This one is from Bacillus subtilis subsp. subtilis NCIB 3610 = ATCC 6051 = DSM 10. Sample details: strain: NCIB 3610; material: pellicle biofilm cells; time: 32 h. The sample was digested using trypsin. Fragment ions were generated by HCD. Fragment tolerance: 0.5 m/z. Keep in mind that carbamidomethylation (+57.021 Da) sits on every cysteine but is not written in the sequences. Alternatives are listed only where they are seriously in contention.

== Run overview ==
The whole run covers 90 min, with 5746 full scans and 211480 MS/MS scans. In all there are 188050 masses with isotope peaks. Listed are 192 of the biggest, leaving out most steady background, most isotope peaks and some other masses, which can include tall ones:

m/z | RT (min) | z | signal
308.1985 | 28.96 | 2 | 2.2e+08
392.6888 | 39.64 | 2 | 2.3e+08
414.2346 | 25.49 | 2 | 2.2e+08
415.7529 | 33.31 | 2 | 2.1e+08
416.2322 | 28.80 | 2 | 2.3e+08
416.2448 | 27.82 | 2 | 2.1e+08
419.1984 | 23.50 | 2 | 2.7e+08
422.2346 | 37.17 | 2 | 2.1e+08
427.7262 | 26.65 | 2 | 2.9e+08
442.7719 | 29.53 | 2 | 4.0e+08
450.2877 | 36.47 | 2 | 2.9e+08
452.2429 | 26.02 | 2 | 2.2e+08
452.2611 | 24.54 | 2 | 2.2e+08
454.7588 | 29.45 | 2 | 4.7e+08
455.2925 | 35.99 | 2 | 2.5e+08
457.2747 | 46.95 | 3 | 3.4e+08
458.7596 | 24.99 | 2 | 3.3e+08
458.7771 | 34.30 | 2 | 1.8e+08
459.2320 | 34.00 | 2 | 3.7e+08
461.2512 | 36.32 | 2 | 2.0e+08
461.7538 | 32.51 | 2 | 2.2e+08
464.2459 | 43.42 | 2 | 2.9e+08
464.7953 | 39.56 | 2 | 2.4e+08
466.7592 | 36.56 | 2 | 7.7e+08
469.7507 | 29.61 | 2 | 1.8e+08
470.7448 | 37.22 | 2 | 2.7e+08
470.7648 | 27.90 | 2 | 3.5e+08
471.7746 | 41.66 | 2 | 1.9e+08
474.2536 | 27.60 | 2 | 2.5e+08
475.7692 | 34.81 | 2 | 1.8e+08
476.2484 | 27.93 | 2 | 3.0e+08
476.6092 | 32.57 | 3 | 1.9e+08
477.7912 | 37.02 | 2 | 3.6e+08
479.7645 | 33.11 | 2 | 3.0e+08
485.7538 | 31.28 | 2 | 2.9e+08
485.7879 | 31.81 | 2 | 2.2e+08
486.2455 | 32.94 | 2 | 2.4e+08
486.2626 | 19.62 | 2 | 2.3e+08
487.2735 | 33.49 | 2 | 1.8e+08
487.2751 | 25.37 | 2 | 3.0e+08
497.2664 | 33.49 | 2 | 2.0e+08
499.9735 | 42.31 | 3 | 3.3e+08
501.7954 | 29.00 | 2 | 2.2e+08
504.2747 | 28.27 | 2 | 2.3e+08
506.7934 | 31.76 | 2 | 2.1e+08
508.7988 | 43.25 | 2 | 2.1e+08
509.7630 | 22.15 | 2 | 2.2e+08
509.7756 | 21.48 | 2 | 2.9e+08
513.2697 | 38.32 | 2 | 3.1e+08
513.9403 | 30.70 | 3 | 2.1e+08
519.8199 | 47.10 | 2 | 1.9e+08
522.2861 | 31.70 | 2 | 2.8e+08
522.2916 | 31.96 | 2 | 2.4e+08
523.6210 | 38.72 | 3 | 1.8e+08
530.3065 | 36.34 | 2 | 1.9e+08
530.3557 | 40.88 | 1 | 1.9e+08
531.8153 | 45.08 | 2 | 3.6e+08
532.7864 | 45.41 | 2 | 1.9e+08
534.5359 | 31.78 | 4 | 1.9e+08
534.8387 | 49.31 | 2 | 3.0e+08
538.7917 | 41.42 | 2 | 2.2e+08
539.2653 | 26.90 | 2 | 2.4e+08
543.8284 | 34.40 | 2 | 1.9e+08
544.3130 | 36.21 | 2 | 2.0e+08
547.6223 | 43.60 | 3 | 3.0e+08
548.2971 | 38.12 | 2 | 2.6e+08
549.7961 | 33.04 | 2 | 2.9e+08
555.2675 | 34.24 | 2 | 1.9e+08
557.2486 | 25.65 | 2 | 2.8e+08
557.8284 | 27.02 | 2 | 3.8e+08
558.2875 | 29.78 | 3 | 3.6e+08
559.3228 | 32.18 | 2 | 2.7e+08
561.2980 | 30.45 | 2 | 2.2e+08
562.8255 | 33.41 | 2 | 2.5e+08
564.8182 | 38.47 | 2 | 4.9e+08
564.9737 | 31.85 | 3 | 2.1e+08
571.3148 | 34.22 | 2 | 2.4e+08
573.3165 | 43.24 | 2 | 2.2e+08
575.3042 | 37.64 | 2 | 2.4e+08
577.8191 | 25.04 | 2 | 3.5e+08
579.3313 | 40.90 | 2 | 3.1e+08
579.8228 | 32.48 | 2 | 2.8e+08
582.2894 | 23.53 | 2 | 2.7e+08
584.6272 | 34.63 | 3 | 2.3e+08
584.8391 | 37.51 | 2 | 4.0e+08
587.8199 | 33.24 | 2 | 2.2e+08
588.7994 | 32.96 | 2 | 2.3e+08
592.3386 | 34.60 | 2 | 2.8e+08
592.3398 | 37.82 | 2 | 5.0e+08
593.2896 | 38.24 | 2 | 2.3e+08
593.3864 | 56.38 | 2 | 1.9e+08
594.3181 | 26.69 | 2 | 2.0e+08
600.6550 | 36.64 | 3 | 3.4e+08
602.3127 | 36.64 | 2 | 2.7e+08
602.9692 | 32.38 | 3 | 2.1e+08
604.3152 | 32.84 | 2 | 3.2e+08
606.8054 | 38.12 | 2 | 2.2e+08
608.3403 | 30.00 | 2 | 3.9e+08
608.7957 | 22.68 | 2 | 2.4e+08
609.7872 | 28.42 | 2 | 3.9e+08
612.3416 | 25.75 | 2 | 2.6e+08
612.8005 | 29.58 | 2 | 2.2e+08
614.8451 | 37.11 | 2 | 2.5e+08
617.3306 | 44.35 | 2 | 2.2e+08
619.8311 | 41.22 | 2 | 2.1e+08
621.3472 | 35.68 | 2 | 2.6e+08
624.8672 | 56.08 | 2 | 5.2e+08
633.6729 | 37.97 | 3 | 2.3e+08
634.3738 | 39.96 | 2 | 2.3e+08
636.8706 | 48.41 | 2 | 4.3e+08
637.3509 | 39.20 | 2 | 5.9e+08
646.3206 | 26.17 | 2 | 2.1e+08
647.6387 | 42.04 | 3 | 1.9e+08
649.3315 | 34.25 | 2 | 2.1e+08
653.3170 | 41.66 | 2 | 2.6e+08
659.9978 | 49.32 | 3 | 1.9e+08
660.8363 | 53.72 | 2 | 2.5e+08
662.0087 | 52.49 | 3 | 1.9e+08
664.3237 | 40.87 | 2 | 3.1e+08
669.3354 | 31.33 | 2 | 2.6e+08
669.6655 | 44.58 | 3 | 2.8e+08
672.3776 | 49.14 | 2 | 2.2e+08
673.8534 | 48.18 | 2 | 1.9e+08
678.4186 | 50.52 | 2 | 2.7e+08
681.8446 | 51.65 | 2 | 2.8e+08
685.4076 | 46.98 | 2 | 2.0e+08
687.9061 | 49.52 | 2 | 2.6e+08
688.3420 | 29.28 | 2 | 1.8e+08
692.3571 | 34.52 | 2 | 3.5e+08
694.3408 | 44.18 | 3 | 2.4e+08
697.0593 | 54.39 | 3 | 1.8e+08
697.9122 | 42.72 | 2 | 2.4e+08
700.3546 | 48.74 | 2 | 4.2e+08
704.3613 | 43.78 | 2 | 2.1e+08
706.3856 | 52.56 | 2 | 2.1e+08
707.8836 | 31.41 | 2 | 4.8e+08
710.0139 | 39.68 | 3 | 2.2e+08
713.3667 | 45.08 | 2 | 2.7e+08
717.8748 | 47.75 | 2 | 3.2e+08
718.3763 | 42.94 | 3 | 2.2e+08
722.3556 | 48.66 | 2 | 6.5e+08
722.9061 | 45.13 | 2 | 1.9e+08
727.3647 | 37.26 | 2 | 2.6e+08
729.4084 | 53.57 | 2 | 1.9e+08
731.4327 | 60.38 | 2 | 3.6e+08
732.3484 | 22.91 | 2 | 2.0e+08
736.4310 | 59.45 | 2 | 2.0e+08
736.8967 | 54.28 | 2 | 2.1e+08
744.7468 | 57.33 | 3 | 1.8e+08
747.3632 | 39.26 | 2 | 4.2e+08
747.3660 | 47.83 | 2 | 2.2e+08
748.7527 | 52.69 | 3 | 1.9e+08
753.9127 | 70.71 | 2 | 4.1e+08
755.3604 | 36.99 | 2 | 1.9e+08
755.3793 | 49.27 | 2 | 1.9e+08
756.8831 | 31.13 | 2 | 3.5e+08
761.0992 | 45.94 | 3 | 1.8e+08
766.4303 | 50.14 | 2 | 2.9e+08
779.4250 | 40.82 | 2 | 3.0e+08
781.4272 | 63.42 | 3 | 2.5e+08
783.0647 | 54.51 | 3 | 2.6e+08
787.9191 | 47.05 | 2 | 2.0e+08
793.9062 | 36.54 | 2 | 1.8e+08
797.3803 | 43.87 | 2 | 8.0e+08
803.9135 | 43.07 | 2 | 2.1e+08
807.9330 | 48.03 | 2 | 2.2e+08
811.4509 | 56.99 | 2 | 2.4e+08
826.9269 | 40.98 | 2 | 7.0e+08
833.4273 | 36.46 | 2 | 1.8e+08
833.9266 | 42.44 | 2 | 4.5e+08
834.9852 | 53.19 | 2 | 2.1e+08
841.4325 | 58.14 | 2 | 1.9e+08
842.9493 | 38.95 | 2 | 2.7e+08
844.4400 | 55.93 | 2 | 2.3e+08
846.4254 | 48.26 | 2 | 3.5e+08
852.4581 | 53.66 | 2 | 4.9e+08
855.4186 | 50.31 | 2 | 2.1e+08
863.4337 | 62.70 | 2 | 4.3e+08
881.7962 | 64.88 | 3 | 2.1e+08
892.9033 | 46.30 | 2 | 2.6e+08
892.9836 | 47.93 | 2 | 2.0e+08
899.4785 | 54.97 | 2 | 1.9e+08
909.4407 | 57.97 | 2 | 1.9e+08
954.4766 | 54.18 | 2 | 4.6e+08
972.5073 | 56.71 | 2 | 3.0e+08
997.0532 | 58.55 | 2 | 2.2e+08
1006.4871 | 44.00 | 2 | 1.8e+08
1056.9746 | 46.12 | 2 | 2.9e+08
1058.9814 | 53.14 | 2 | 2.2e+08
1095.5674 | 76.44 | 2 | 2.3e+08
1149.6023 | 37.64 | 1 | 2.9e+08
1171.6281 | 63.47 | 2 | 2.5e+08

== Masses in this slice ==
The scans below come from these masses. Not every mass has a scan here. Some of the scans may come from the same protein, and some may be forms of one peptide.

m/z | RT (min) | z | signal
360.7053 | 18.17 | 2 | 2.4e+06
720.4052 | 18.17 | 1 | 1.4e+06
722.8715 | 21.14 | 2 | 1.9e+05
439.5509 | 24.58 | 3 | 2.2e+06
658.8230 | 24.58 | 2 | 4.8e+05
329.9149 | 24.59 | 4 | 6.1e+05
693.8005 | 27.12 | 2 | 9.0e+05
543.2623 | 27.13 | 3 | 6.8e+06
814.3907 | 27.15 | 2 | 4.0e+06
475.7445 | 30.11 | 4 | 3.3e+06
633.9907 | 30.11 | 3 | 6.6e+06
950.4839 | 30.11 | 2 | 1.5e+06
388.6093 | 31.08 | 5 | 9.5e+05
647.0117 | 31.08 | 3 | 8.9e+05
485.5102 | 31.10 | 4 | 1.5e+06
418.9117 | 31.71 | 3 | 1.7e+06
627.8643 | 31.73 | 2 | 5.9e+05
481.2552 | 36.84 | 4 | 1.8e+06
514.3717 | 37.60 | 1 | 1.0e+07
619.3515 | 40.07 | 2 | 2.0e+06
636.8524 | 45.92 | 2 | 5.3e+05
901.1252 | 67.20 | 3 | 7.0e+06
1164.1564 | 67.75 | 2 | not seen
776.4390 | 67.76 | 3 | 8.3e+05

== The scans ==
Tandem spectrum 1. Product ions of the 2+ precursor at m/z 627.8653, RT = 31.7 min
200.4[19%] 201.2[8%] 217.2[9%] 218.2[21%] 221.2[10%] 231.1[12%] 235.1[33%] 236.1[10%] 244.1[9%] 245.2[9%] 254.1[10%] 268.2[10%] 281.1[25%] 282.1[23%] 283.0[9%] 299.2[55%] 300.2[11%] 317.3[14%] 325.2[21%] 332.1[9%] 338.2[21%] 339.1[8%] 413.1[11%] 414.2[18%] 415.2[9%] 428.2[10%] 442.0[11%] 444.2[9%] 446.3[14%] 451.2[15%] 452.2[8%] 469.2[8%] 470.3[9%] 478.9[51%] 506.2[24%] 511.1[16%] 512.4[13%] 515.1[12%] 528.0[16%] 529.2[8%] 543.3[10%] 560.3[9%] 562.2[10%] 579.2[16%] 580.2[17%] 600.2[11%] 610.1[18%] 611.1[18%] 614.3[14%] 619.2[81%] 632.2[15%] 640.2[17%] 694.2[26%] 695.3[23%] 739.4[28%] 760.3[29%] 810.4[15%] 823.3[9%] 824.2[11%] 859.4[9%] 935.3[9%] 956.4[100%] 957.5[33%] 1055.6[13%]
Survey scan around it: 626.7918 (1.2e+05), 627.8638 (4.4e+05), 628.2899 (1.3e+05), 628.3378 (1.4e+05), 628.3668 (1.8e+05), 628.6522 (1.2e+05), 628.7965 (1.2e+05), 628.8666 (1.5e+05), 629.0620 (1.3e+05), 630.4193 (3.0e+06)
Peak assignments: 218.2 y2 | 317.3 y3 | 446.3 y4 | 632.2 y5 | 760.3 y6 | 859.4 y7 | 956.4 y8 | 478.9 y8++ | 1055.6 y9 | 299.2 b3 | 281.1 b3-H2O | 619.2 p-H2O++ | 957.5 y8 isotope
First choice: QAVPVKWEVAK [99%]
Source protein: Alkaline phosphatase D (phoD, P42251)

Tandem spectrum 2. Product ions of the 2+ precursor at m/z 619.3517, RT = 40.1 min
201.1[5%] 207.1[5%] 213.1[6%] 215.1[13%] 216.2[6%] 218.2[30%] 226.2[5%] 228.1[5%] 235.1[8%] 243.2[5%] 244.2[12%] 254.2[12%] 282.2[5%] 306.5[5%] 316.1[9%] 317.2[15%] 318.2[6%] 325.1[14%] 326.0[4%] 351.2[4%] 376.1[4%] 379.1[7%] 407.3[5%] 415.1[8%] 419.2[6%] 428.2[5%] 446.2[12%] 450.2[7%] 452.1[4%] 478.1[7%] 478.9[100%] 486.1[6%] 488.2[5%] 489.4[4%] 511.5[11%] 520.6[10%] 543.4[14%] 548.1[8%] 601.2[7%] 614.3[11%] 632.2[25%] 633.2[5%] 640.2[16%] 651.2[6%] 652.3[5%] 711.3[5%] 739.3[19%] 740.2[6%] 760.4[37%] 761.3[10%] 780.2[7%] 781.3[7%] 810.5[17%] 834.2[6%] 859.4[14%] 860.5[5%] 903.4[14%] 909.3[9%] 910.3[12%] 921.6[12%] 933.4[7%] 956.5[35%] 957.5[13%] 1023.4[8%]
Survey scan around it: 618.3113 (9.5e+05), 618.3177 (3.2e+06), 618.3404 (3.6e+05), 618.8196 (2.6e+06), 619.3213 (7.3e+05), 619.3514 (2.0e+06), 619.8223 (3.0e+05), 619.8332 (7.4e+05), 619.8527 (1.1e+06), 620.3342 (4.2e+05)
Against scan 1, this peptide measures about 17.03 Da lighter. Shared peaks include scan 1's y2, y3, y4, y5, y6, y7, y8 and y8++. Moved by the same mass: scan 1's b3 to 282.2.
Peak assignments: 218.2 y2 | 317.2 y3 | 446.2 y4 | 632.2 y5 | 760.4 y6 | 859.4 y7 | 956.5 y8 | 478.9 y8++ | 282.2 b3 | 379.1 b4 | 478.1 b5 | 921.6 b8 | 201.1 y2-NH3 | 428.2 y4-H2O | 614.3 y5-H2O | 903.4 b8-H2O | 254.2 a3 | 351.2 a4 | 450.2 a5 | 633.2 y5 isotope | 761.3 y6 isotope | 860.5 y7 isotope | 957.5 y8 isotope
First choice: [-17.0265]-QAVPVKWEVAK [99%]
Source protein: Alkaline phosphatase D (phoD, P42251)

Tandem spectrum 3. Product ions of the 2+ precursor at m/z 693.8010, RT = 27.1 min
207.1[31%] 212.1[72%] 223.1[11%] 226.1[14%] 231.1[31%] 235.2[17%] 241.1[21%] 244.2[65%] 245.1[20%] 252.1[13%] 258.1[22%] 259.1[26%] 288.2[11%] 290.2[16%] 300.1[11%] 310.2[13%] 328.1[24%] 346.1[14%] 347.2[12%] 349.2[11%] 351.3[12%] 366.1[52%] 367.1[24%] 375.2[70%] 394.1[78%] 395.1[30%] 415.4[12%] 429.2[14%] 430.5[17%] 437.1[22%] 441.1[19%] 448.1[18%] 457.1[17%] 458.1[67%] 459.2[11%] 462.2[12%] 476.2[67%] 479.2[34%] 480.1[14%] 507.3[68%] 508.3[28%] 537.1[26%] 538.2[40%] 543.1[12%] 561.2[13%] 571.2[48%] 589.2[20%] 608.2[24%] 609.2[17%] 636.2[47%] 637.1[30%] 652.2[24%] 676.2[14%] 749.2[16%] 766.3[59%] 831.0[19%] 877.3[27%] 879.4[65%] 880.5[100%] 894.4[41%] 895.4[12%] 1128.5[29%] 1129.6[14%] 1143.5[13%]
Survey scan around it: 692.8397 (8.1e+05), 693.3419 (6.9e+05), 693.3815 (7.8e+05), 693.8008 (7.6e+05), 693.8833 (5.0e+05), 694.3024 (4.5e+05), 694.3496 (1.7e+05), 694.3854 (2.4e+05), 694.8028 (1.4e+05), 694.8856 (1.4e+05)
Peak assignments: 290.2 y2 | 437.1 y3 | 538.2 y4 | 652.2 y5 | 766.3 y6 | 894.4 y7 | 1128.5 y9 | 259.1 b2 | 346.1 b3 | 241.1 b2-H2O | 328.1 b3-H2O | 231.1 a2 | 895.4 y7 isotope | 1129.6 y9 isotope
First choice: EESFQNNTFDR [99%]
Source protein: Alkaline phosphatase D (phoD, P42251)

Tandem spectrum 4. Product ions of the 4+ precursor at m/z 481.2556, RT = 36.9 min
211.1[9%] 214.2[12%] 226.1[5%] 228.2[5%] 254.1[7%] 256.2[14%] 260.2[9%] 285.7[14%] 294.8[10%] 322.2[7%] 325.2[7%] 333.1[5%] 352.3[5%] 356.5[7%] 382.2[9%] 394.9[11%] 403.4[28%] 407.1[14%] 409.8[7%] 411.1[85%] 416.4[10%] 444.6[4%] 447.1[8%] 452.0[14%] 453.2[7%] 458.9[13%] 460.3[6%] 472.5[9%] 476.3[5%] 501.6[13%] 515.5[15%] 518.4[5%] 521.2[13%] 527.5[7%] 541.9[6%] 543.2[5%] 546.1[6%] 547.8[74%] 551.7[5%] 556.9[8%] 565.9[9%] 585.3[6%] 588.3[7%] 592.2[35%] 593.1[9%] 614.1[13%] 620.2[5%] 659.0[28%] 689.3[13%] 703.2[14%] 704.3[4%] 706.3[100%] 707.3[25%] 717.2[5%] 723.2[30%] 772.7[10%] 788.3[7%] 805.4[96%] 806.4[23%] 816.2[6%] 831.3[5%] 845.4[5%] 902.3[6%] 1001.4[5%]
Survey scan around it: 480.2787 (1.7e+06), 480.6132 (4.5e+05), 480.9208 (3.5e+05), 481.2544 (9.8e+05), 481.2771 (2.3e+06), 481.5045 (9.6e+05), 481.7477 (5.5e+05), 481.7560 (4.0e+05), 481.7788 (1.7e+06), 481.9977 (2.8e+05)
Peak assignments: 322.2 y2 | 703.2 y5 | 352.3 y5++ | 831.3 y6 | 416.4 y6++ | 902.3 y7 | 452.0 y7++ | 1001.4 y8 | 501.6 y8++ | 565.9 y9++ | 723.2 y11++ | 772.7 y12++ | 515.5 y12+++ | 547.8 y13+++ | 460.3 b5-H2O | 254.1 a3 | 294.8 y4++ or b6-H2O++ | 659.0 y10++ or b12-H2O++ | 704.3 y5 isotope
First choice: [-17.0265]-QAVPVKWEVAKDEHFR [99%]
Source protein: Alkaline phosphatase D (phoD, P42251)

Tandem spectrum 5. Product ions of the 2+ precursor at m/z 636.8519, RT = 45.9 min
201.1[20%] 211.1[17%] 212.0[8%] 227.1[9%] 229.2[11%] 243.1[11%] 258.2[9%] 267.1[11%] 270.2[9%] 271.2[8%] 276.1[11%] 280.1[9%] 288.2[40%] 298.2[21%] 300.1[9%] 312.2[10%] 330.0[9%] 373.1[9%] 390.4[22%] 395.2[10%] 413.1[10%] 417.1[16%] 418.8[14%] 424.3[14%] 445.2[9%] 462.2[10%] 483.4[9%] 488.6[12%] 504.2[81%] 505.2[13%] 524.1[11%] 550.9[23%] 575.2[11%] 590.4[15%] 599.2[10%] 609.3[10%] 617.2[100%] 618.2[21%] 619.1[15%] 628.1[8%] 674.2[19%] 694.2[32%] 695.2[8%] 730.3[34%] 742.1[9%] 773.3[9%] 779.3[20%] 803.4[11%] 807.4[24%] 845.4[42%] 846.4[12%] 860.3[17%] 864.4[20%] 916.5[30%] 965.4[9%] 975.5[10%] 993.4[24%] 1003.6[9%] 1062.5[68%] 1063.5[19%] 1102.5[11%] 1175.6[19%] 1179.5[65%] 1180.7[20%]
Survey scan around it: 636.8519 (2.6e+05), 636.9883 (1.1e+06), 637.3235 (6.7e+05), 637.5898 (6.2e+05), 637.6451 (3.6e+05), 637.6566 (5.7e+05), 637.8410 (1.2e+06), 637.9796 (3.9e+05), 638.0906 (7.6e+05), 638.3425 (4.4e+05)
Peak assignments: 276.1 y2 | 462.2 y3 | 575.2 y4 | 674.2 y5 | 773.3 y6 | 860.3 y7 | 975.5 y8 | 1062.5 y9 | 1175.6 y10 | 211.1 b2 | 298.2 b3 | 413.1 b4 | 599.2 b6 | 258.2 y2-H2O | 445.2 y3-NH3 | 280.1 b3-H2O | 395.2 b4-H2O | 270.2 a3 | 628.1 p-H2O++ | 1063.5 y9 isotope
First choice: PLSDSVVLWTR [99%]
Source protein: Alkaline phosphatase D (phoD, P42251)

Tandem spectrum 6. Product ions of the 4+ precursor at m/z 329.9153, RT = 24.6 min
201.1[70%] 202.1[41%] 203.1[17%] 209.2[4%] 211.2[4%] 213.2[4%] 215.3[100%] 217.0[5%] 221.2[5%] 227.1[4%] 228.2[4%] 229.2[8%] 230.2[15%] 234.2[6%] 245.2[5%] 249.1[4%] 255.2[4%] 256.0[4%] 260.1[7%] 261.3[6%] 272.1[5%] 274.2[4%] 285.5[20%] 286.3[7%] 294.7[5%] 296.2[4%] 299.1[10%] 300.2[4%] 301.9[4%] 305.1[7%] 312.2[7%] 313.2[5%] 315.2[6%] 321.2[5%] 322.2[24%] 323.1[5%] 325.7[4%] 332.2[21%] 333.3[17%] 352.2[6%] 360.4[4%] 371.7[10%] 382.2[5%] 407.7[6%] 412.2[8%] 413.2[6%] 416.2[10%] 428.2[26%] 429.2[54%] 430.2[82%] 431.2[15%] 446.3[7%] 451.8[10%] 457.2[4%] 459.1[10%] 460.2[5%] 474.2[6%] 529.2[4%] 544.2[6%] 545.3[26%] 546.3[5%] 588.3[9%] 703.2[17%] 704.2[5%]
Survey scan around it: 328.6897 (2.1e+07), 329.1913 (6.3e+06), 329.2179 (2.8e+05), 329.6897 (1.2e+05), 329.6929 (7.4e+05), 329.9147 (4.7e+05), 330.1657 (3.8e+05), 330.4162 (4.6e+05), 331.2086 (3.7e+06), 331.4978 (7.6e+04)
Against scan 4, this peptide measures about 605.36 Da lighter. The peaks in common include that scan's y2, y5, y6++ and y7++.
Peak assignments: 322.2 y2 | 459.1 y3 | 230.2 y3++ | 588.3 y4 | 703.2 y5 | 416.2 y6++ | 451.8 y7++ | 430.2 b7++ | 704.2 y5 isotope
First choice: WEVAKDEHFR [99%]
Source protein: Alkaline phosphatase D (phoD, P42251)

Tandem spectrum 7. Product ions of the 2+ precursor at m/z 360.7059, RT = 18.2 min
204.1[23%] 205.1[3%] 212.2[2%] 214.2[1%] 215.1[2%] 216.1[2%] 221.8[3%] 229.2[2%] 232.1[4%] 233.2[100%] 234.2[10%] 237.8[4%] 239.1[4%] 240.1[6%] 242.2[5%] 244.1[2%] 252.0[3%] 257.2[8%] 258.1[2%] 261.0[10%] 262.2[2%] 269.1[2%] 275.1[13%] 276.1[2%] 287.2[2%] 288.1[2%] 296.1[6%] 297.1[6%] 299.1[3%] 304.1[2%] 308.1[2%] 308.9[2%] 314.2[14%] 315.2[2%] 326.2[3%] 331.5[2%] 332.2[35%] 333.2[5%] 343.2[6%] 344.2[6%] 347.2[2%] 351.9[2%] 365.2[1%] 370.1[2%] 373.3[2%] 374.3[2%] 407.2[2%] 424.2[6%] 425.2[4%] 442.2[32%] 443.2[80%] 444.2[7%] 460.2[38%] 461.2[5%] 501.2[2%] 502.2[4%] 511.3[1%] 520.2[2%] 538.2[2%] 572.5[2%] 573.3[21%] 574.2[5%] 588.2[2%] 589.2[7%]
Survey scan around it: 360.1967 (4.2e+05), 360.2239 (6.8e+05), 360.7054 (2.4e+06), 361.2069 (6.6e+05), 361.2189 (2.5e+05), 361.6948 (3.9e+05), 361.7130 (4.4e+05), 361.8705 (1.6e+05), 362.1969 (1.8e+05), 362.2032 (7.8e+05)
Peak assignments: 204.1 y2 | 275.1 y3 | 332.2 y4 | 460.2 y5 | 573.3 y6 | 261.0 b2 | 257.2 y3-H2O | 443.2 y5-NH3 | 233.2 a2 | 444.2 y5-NH3 isotope | 461.2 y5 isotope
First choice: FIQGAGK [98%]
Source protein: Alkaline phosphatase D (phoD, P42251)

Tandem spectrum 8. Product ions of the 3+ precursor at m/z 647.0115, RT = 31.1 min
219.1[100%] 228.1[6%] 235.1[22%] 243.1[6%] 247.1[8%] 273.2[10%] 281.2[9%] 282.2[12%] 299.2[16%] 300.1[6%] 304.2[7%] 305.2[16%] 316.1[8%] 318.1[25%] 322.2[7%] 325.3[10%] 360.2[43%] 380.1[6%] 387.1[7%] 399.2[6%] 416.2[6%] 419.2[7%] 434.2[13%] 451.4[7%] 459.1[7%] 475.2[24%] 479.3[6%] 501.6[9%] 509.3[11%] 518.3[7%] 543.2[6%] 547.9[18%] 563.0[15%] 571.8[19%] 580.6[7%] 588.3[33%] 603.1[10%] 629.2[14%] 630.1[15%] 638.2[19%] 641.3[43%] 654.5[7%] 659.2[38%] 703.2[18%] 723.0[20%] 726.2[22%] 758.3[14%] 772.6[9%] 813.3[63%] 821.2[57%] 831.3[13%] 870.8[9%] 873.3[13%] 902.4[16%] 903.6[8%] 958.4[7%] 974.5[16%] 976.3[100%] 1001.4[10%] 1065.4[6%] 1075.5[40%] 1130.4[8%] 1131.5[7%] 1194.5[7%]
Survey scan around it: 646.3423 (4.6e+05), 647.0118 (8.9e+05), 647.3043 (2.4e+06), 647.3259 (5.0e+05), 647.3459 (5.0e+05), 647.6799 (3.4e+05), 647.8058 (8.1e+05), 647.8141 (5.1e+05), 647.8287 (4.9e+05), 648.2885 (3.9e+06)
Relative to scan 4, this peptide measures about 17.02 Da heavier. Recurring here: that scan's y6, y6++, y7, y8, y8++, y11++, y12++ and y13+++.
Peak assignments: 322.2 y2 | 459.1 y3 | 588.3 y4 | 703.2 y5 | 831.3 y6 | 416.2 y6++ | 902.4 y7 | 1001.4 y8 | 501.6 y8++ | 1130.4 y9 | 659.2 y10++ | 723.0 y11++ | 772.6 y12++ | 821.2 y13++ | 547.9 y13+++ | 870.8 y14++ | 299.2 b3 | 304.2 y2-H2O | 305.2 y2-NH3 | 281.2 b3-H2O | 282.2 b3-NH3 | 641.3 p-H2O+++ | 1131.5 y9 isotope
First choice: QAVPVKWEVAKDEHFR [99%]
Source protein: Alkaline phosphatase D (phoD, P42251)

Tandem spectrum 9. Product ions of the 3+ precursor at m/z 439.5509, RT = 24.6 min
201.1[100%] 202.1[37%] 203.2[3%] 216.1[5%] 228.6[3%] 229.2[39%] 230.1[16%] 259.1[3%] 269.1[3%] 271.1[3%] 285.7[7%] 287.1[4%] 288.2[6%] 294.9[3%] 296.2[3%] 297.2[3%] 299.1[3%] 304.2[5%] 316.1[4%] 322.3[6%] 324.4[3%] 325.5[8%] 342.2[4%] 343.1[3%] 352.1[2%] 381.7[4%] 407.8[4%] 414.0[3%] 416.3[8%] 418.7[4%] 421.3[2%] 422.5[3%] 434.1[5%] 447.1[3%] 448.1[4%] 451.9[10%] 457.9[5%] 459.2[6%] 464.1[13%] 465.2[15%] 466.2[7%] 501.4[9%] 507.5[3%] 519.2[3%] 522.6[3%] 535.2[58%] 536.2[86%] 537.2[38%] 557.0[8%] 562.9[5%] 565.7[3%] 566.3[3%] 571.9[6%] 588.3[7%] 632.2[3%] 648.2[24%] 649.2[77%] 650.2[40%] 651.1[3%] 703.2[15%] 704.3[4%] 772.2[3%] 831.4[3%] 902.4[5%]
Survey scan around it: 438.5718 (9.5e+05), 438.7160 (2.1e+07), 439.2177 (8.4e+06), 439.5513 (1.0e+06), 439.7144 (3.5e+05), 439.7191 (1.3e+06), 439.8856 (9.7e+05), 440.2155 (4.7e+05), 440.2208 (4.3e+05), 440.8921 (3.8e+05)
The same neutral mass as scan 6, at another charge and at about the same time. Shared peaks include scan 6's y2, y3, y4, y5, y6++ and y7++.
Peak assignments: 322.3 y2 | 459.2 y3 | 588.3 y4 | 703.2 y5 | 352.1 y5++ | 831.4 y6 | 416.3 y6++ | 902.4 y7 | 451.9 y7++ | 501.4 y8++ | 316.1 b2 | 557.0 y9-H2O++ | 288.2 a2 | 704.3 y5 isotope
First choice: WEVAKDEHFR [90%]
Source protein: Alkaline phosphatase D (phoD, P42251)

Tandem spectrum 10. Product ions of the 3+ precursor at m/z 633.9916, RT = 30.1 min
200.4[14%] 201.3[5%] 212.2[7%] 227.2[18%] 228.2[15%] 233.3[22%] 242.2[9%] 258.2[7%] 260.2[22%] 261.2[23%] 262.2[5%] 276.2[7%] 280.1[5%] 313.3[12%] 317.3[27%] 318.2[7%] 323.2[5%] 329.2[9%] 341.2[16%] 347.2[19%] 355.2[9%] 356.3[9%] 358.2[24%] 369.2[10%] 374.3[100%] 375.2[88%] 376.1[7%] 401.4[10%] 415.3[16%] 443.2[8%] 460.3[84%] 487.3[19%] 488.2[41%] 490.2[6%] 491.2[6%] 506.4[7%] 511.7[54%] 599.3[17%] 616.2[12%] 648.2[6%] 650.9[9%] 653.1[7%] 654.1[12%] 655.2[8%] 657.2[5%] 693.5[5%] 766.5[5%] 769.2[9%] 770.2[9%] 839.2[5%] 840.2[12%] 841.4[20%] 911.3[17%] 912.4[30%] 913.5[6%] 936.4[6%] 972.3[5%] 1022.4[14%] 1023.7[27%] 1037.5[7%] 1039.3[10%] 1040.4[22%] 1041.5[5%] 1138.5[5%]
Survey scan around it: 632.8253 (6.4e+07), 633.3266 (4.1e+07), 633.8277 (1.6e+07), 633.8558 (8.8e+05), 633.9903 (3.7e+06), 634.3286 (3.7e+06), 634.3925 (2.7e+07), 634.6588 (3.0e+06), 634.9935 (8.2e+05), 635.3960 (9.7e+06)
Peak assignments: 261.2 y2 | 358.2 y3 | 487.3 y4 | 657.2 y6 | 329.2 y6++ | 972.3 y9 | 766.5 y14++ | 511.7 y14+++ | 369.2 b4 | 506.4 b5 | 650.9 b13++ | 280.1 b3-H2O | 488.2 b5-H2O | 341.2 y3-NH3 or a4 | 415.3 b8++ or b12+++
First choice: PSLAHSVHVEADGLEPNK [99%]
Source protein: Alkaline phosphatase D (phoD, P42251)

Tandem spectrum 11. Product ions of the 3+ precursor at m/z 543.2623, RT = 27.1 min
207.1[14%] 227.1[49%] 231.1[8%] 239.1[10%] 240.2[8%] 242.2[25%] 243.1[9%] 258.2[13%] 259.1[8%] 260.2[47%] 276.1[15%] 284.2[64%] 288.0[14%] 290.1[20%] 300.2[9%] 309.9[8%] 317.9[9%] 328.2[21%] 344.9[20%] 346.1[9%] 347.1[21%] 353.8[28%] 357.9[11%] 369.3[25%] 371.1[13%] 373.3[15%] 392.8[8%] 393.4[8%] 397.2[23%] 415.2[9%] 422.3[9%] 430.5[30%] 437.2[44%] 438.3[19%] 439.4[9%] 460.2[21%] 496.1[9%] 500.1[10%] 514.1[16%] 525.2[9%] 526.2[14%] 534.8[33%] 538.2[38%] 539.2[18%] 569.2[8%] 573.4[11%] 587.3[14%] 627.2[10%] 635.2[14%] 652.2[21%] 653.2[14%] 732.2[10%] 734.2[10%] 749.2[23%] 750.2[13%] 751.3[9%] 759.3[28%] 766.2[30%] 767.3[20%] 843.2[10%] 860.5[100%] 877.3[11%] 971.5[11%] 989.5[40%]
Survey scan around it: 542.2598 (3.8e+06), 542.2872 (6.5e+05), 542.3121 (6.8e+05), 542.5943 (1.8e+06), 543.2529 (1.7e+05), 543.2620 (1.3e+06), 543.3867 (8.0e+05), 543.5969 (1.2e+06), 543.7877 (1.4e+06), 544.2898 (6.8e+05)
Relative to scan 3, this peptide measures about 241.18 Da heavier. Shared peaks include scan 3's y2, y3, y4, y5 and y6.
Peak assignments: 290.1 y2 | 437.2 y3 | 538.2 y4 | 652.2 y5 | 766.2 y6 | 242.2 b2 | 371.1 b3 | 734.2 b6 | 635.2 y5-NH3 | 569.2 b5-H2O | 587.3 b5 or b10-H2O++ | 539.2 y4 isotope | 767.3 y6 isotope
First choice: LKEESFQNNTFDR [99%]
Source protein: Alkaline phosphatase D (phoD, P42251)

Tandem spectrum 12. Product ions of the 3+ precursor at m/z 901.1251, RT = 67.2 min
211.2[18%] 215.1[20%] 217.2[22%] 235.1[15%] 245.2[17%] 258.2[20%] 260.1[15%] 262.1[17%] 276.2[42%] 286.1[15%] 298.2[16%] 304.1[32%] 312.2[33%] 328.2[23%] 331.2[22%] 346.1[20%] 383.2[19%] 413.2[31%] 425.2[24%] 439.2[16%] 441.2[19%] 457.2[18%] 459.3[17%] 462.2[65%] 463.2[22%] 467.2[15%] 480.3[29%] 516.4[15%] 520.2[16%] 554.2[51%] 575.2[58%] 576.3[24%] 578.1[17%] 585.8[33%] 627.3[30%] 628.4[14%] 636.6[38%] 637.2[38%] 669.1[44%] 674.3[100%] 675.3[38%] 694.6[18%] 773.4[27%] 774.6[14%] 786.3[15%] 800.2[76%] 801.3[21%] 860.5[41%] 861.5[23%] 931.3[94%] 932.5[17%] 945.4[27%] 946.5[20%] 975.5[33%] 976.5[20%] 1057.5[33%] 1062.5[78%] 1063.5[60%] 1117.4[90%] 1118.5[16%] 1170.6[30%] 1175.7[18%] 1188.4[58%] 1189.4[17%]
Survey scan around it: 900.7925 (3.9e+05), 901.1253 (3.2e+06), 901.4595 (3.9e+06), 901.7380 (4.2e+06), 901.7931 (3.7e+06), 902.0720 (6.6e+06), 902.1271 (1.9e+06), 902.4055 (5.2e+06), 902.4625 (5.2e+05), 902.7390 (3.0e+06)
Against scan 5, this peptide measures about 1428.66 Da heavier. Shared peaks include that scan's y3, y4, y5, y6, y7, y8, y9 and y10.
Peak assignments: 276.2 y2 | 462.2 y3 | 575.2 y4 | 674.3 y5 | 773.4 y6 | 860.5 y7 | 975.5 y8 | 1062.5 y9 | 1175.7 y10 | 694.6 y12++ | 235.1 b2 | 1170.6 b11 | 304.1 b3-H2O | 467.2 b4-H2O | 457.2 a4 | 463.2 y3 isotope | 576.3 y4 isotope | 675.3 y5 isotope | 774.6 y6 isotope | 861.5 y7 isotope | 976.5 y8 isotope | 1063.5 y9 isotope
First choice: FSSYPFTLGVASGDPLSDSVVLWTR [99%]
Source protein: Alkaline phosphatase D (phoD, P42251)

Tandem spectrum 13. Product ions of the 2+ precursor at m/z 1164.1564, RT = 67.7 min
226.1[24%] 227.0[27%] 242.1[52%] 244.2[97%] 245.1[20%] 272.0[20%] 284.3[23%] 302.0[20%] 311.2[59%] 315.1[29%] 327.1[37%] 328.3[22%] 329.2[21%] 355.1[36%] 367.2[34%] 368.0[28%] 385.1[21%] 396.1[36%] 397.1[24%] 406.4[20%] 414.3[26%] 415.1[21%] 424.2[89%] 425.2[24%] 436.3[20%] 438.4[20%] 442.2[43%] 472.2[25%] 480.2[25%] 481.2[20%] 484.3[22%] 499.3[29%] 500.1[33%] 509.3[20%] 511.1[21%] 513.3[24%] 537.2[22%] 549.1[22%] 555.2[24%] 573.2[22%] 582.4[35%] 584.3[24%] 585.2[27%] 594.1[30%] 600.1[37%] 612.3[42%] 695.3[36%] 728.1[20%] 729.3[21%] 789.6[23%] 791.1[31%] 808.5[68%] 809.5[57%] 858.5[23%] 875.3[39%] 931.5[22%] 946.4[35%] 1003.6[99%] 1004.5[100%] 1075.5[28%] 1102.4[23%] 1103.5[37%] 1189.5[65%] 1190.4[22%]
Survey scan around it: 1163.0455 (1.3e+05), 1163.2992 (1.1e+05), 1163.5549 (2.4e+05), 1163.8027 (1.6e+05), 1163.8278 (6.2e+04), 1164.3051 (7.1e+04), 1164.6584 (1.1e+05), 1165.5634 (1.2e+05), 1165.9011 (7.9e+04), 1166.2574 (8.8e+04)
Peak assignments: 244.2 y2 | 315.1 y3 | 500.1 y5 | 875.3 y8 | 946.4 y9 | 1003.6 y10 | 1102.4 y11 | 1189.5 y12 | 858.5 y17++ | 242.1 b3 | 355.1 b4 | 442.2 b5 | 555.2 b6 | 612.3 b7 | 226.1 y2-H2O | 424.2 b5-H2O | 537.2 b6-H2O | 808.5 b9-H2O | 327.1 a4 | 414.3 a5 | 584.3 a7 | 425.2 b5-H2O isotope | 1190.4 y12 isotope
First choice: IAGLSLGLTIAQSVGAFEVNAAPK [99%]
Source protein: a variant or close relative of Alkaline phosphatase D (phoD, P42251)

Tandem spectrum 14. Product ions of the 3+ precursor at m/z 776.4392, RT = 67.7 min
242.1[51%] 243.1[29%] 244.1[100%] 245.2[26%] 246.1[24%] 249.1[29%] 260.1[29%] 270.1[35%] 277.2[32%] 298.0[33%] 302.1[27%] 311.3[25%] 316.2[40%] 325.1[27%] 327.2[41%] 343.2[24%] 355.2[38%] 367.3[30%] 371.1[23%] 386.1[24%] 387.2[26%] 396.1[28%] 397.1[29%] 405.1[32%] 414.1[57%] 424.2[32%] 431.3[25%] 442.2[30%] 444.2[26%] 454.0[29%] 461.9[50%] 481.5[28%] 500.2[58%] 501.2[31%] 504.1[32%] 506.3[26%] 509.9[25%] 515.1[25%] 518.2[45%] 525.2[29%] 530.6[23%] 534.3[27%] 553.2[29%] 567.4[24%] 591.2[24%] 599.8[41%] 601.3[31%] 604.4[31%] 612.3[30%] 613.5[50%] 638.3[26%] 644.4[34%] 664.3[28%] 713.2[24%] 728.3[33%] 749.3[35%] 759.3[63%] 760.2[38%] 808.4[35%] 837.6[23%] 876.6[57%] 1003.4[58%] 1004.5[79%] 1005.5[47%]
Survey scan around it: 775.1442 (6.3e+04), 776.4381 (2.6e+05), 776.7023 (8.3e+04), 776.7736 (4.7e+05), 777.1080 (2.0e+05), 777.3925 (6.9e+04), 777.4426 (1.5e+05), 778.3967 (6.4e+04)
Same neutral mass as scan 13, in a different charge state and at about the same time. Shared peaks include that scan's b3, b4, b5, b7, y2, y5 and y10.
Peak assignments: 244.1 y2 | 386.1 y4 | 500.2 y5 | 728.3 y7 | 1003.4 y10 | 242.1 b3 | 355.2 b4 | 442.2 b5 | 612.3 b7 | 613.5 b13++ | 424.2 b5-H2O
First choice: IAGLSLGLTIAQSVGAFEVNAAPK [90%]
Source protein: a variant or close relative of Alkaline phosphatase D (phoD, P42251)

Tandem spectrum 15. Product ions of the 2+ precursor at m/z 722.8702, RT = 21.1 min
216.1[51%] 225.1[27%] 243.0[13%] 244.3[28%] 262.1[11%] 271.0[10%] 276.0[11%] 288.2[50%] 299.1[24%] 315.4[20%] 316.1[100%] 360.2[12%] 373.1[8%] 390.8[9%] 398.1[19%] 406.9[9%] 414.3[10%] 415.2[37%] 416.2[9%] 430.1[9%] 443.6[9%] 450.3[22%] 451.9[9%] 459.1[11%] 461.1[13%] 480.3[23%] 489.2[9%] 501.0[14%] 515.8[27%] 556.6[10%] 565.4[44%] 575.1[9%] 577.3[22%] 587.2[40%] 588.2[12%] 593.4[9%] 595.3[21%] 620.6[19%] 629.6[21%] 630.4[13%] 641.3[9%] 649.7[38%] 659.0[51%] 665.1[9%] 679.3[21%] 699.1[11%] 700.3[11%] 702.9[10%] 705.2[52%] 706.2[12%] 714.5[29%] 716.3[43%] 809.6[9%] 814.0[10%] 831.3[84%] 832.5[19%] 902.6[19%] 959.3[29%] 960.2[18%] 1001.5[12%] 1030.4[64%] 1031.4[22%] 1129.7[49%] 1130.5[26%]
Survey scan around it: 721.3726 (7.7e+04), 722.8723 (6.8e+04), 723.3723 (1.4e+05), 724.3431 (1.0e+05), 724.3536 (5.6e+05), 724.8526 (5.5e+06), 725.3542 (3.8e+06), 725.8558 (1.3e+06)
Against scan 6, this peptide measures about 128.09 Da heavier. Moved by the same mass, divided by the ion's charge: that scan's y2 to 450.3 (y3 here), y3 to 587.2 (y4 here), y4 to 716.3 (y5 here), y5 to 831.3 (y6 here), y6++ to 480.3 (y7++ here).
Peak assignments: 450.3 y3 | 587.2 y4 | 716.3 y5 | 831.3 y6 | 959.3 y7 | 480.3 y7++ | 1030.4 y8 | 515.8 y8++ | 1129.7 y9 | 565.4 y9++ | 316.1 b2 | 415.2 b3 | 649.7 b10++ | 288.2 a2 | 416.2 b3 isotope | 588.2 y4 isotope | 832.5 y6 isotope | 960.2 y7 isotope | 1031.4 y8 isotope | 1130.5 y9 isotope
First choice: WEVAKDEHFRK [99%]
Source protein: Alkaline phosphatase D (phoD, P42251)

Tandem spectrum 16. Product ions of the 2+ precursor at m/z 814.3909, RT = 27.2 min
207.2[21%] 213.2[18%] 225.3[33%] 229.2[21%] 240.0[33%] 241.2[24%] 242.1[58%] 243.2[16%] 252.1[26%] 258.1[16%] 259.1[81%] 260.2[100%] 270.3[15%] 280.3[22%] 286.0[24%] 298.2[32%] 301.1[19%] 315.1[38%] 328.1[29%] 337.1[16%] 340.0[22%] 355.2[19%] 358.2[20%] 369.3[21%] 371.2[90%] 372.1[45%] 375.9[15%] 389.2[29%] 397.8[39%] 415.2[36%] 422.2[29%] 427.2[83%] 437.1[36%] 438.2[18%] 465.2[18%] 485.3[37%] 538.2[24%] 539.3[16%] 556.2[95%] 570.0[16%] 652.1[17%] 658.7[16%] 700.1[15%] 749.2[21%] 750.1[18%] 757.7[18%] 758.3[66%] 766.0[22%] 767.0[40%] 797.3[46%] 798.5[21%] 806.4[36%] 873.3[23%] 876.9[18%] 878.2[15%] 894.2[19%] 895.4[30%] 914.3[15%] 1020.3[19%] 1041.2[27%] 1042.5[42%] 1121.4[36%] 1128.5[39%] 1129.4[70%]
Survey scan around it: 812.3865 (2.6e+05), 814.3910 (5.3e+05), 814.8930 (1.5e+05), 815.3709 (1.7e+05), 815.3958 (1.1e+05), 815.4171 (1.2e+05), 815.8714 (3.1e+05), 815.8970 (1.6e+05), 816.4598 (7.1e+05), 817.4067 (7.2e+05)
Same neutral mass as scan 11, in a different charge state and at about the same time. Recurring here: that scan's b2, b3, y3, y4 and y5.
Peak assignments: 437.1 y3 | 538.2 y4 | 652.1 y5 | 894.2 y7 | 1041.2 y8 | 1128.5 y9 | 758.3 y12++ | 242.1 b2 | 371.2 b3
First choice: LKEESFQNNTFDR [99%]
Source protein: Alkaline phosphatase D (phoD, P42251)

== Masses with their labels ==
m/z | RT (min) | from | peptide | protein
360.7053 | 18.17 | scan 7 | FIQGAGK | phoD
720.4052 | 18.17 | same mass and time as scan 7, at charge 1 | FIQGAGK | phoD
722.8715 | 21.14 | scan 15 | WEVAKDEHFRK | phoD
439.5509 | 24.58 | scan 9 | WEVAKDEHFR | phoD
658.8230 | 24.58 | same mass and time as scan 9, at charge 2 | WEVAKDEHFR | phoD
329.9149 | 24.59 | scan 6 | WEVAKDEHFR | phoD
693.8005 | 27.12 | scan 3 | EESFQNNTFDR | phoD
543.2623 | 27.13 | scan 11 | LKEESFQNNTFDR | phoD
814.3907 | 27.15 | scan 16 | LKEESFQNNTFDR | phoD
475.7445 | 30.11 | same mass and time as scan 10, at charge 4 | PSLAHSVHVEADGLEPNK | phoD
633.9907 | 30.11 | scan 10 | PSLAHSVHVEADGLEPNK | phoD
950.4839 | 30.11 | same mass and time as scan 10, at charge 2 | PSLAHSVHVEADGLEPNK | phoD
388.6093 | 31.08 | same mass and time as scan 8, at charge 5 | QAVPVKWEVAKDEHFR | phoD
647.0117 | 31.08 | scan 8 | QAVPVKWEVAKDEHFR | phoD
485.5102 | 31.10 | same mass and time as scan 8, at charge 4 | QAVPVKWEVAKDEHFR | phoD
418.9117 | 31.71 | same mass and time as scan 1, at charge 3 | QAVPVKWEVAK | phoD
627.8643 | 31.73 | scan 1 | QAVPVKWEVAK | phoD
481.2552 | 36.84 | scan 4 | [-17.0265]-QAVPVKWEVAKDEHFR | phoD
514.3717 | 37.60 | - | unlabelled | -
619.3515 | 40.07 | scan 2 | [-17.0265]-QAVPVKWEVAK | phoD
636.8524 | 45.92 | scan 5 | PLSDSVVLWTR | phoD
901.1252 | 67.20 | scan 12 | FSSYPFTLGVASGDPLSDSVVLWTR | phoD
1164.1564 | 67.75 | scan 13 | IAGLSLGLTIAQSVGAFEVNAAPK | a variant or close relative of phoD
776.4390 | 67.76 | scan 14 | IAGLSLGLTIAQSVGAFEVNAAPK | a variant or close relative of phoD

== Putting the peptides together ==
- Scans 1, 2, 3, 4, 5, 6, 7, 8, 9, 10, 11, 12, 13, 14, 15 and 16: 11 peptides of Alkaline phosphatase D (phoD, P42251) or of its close relatives.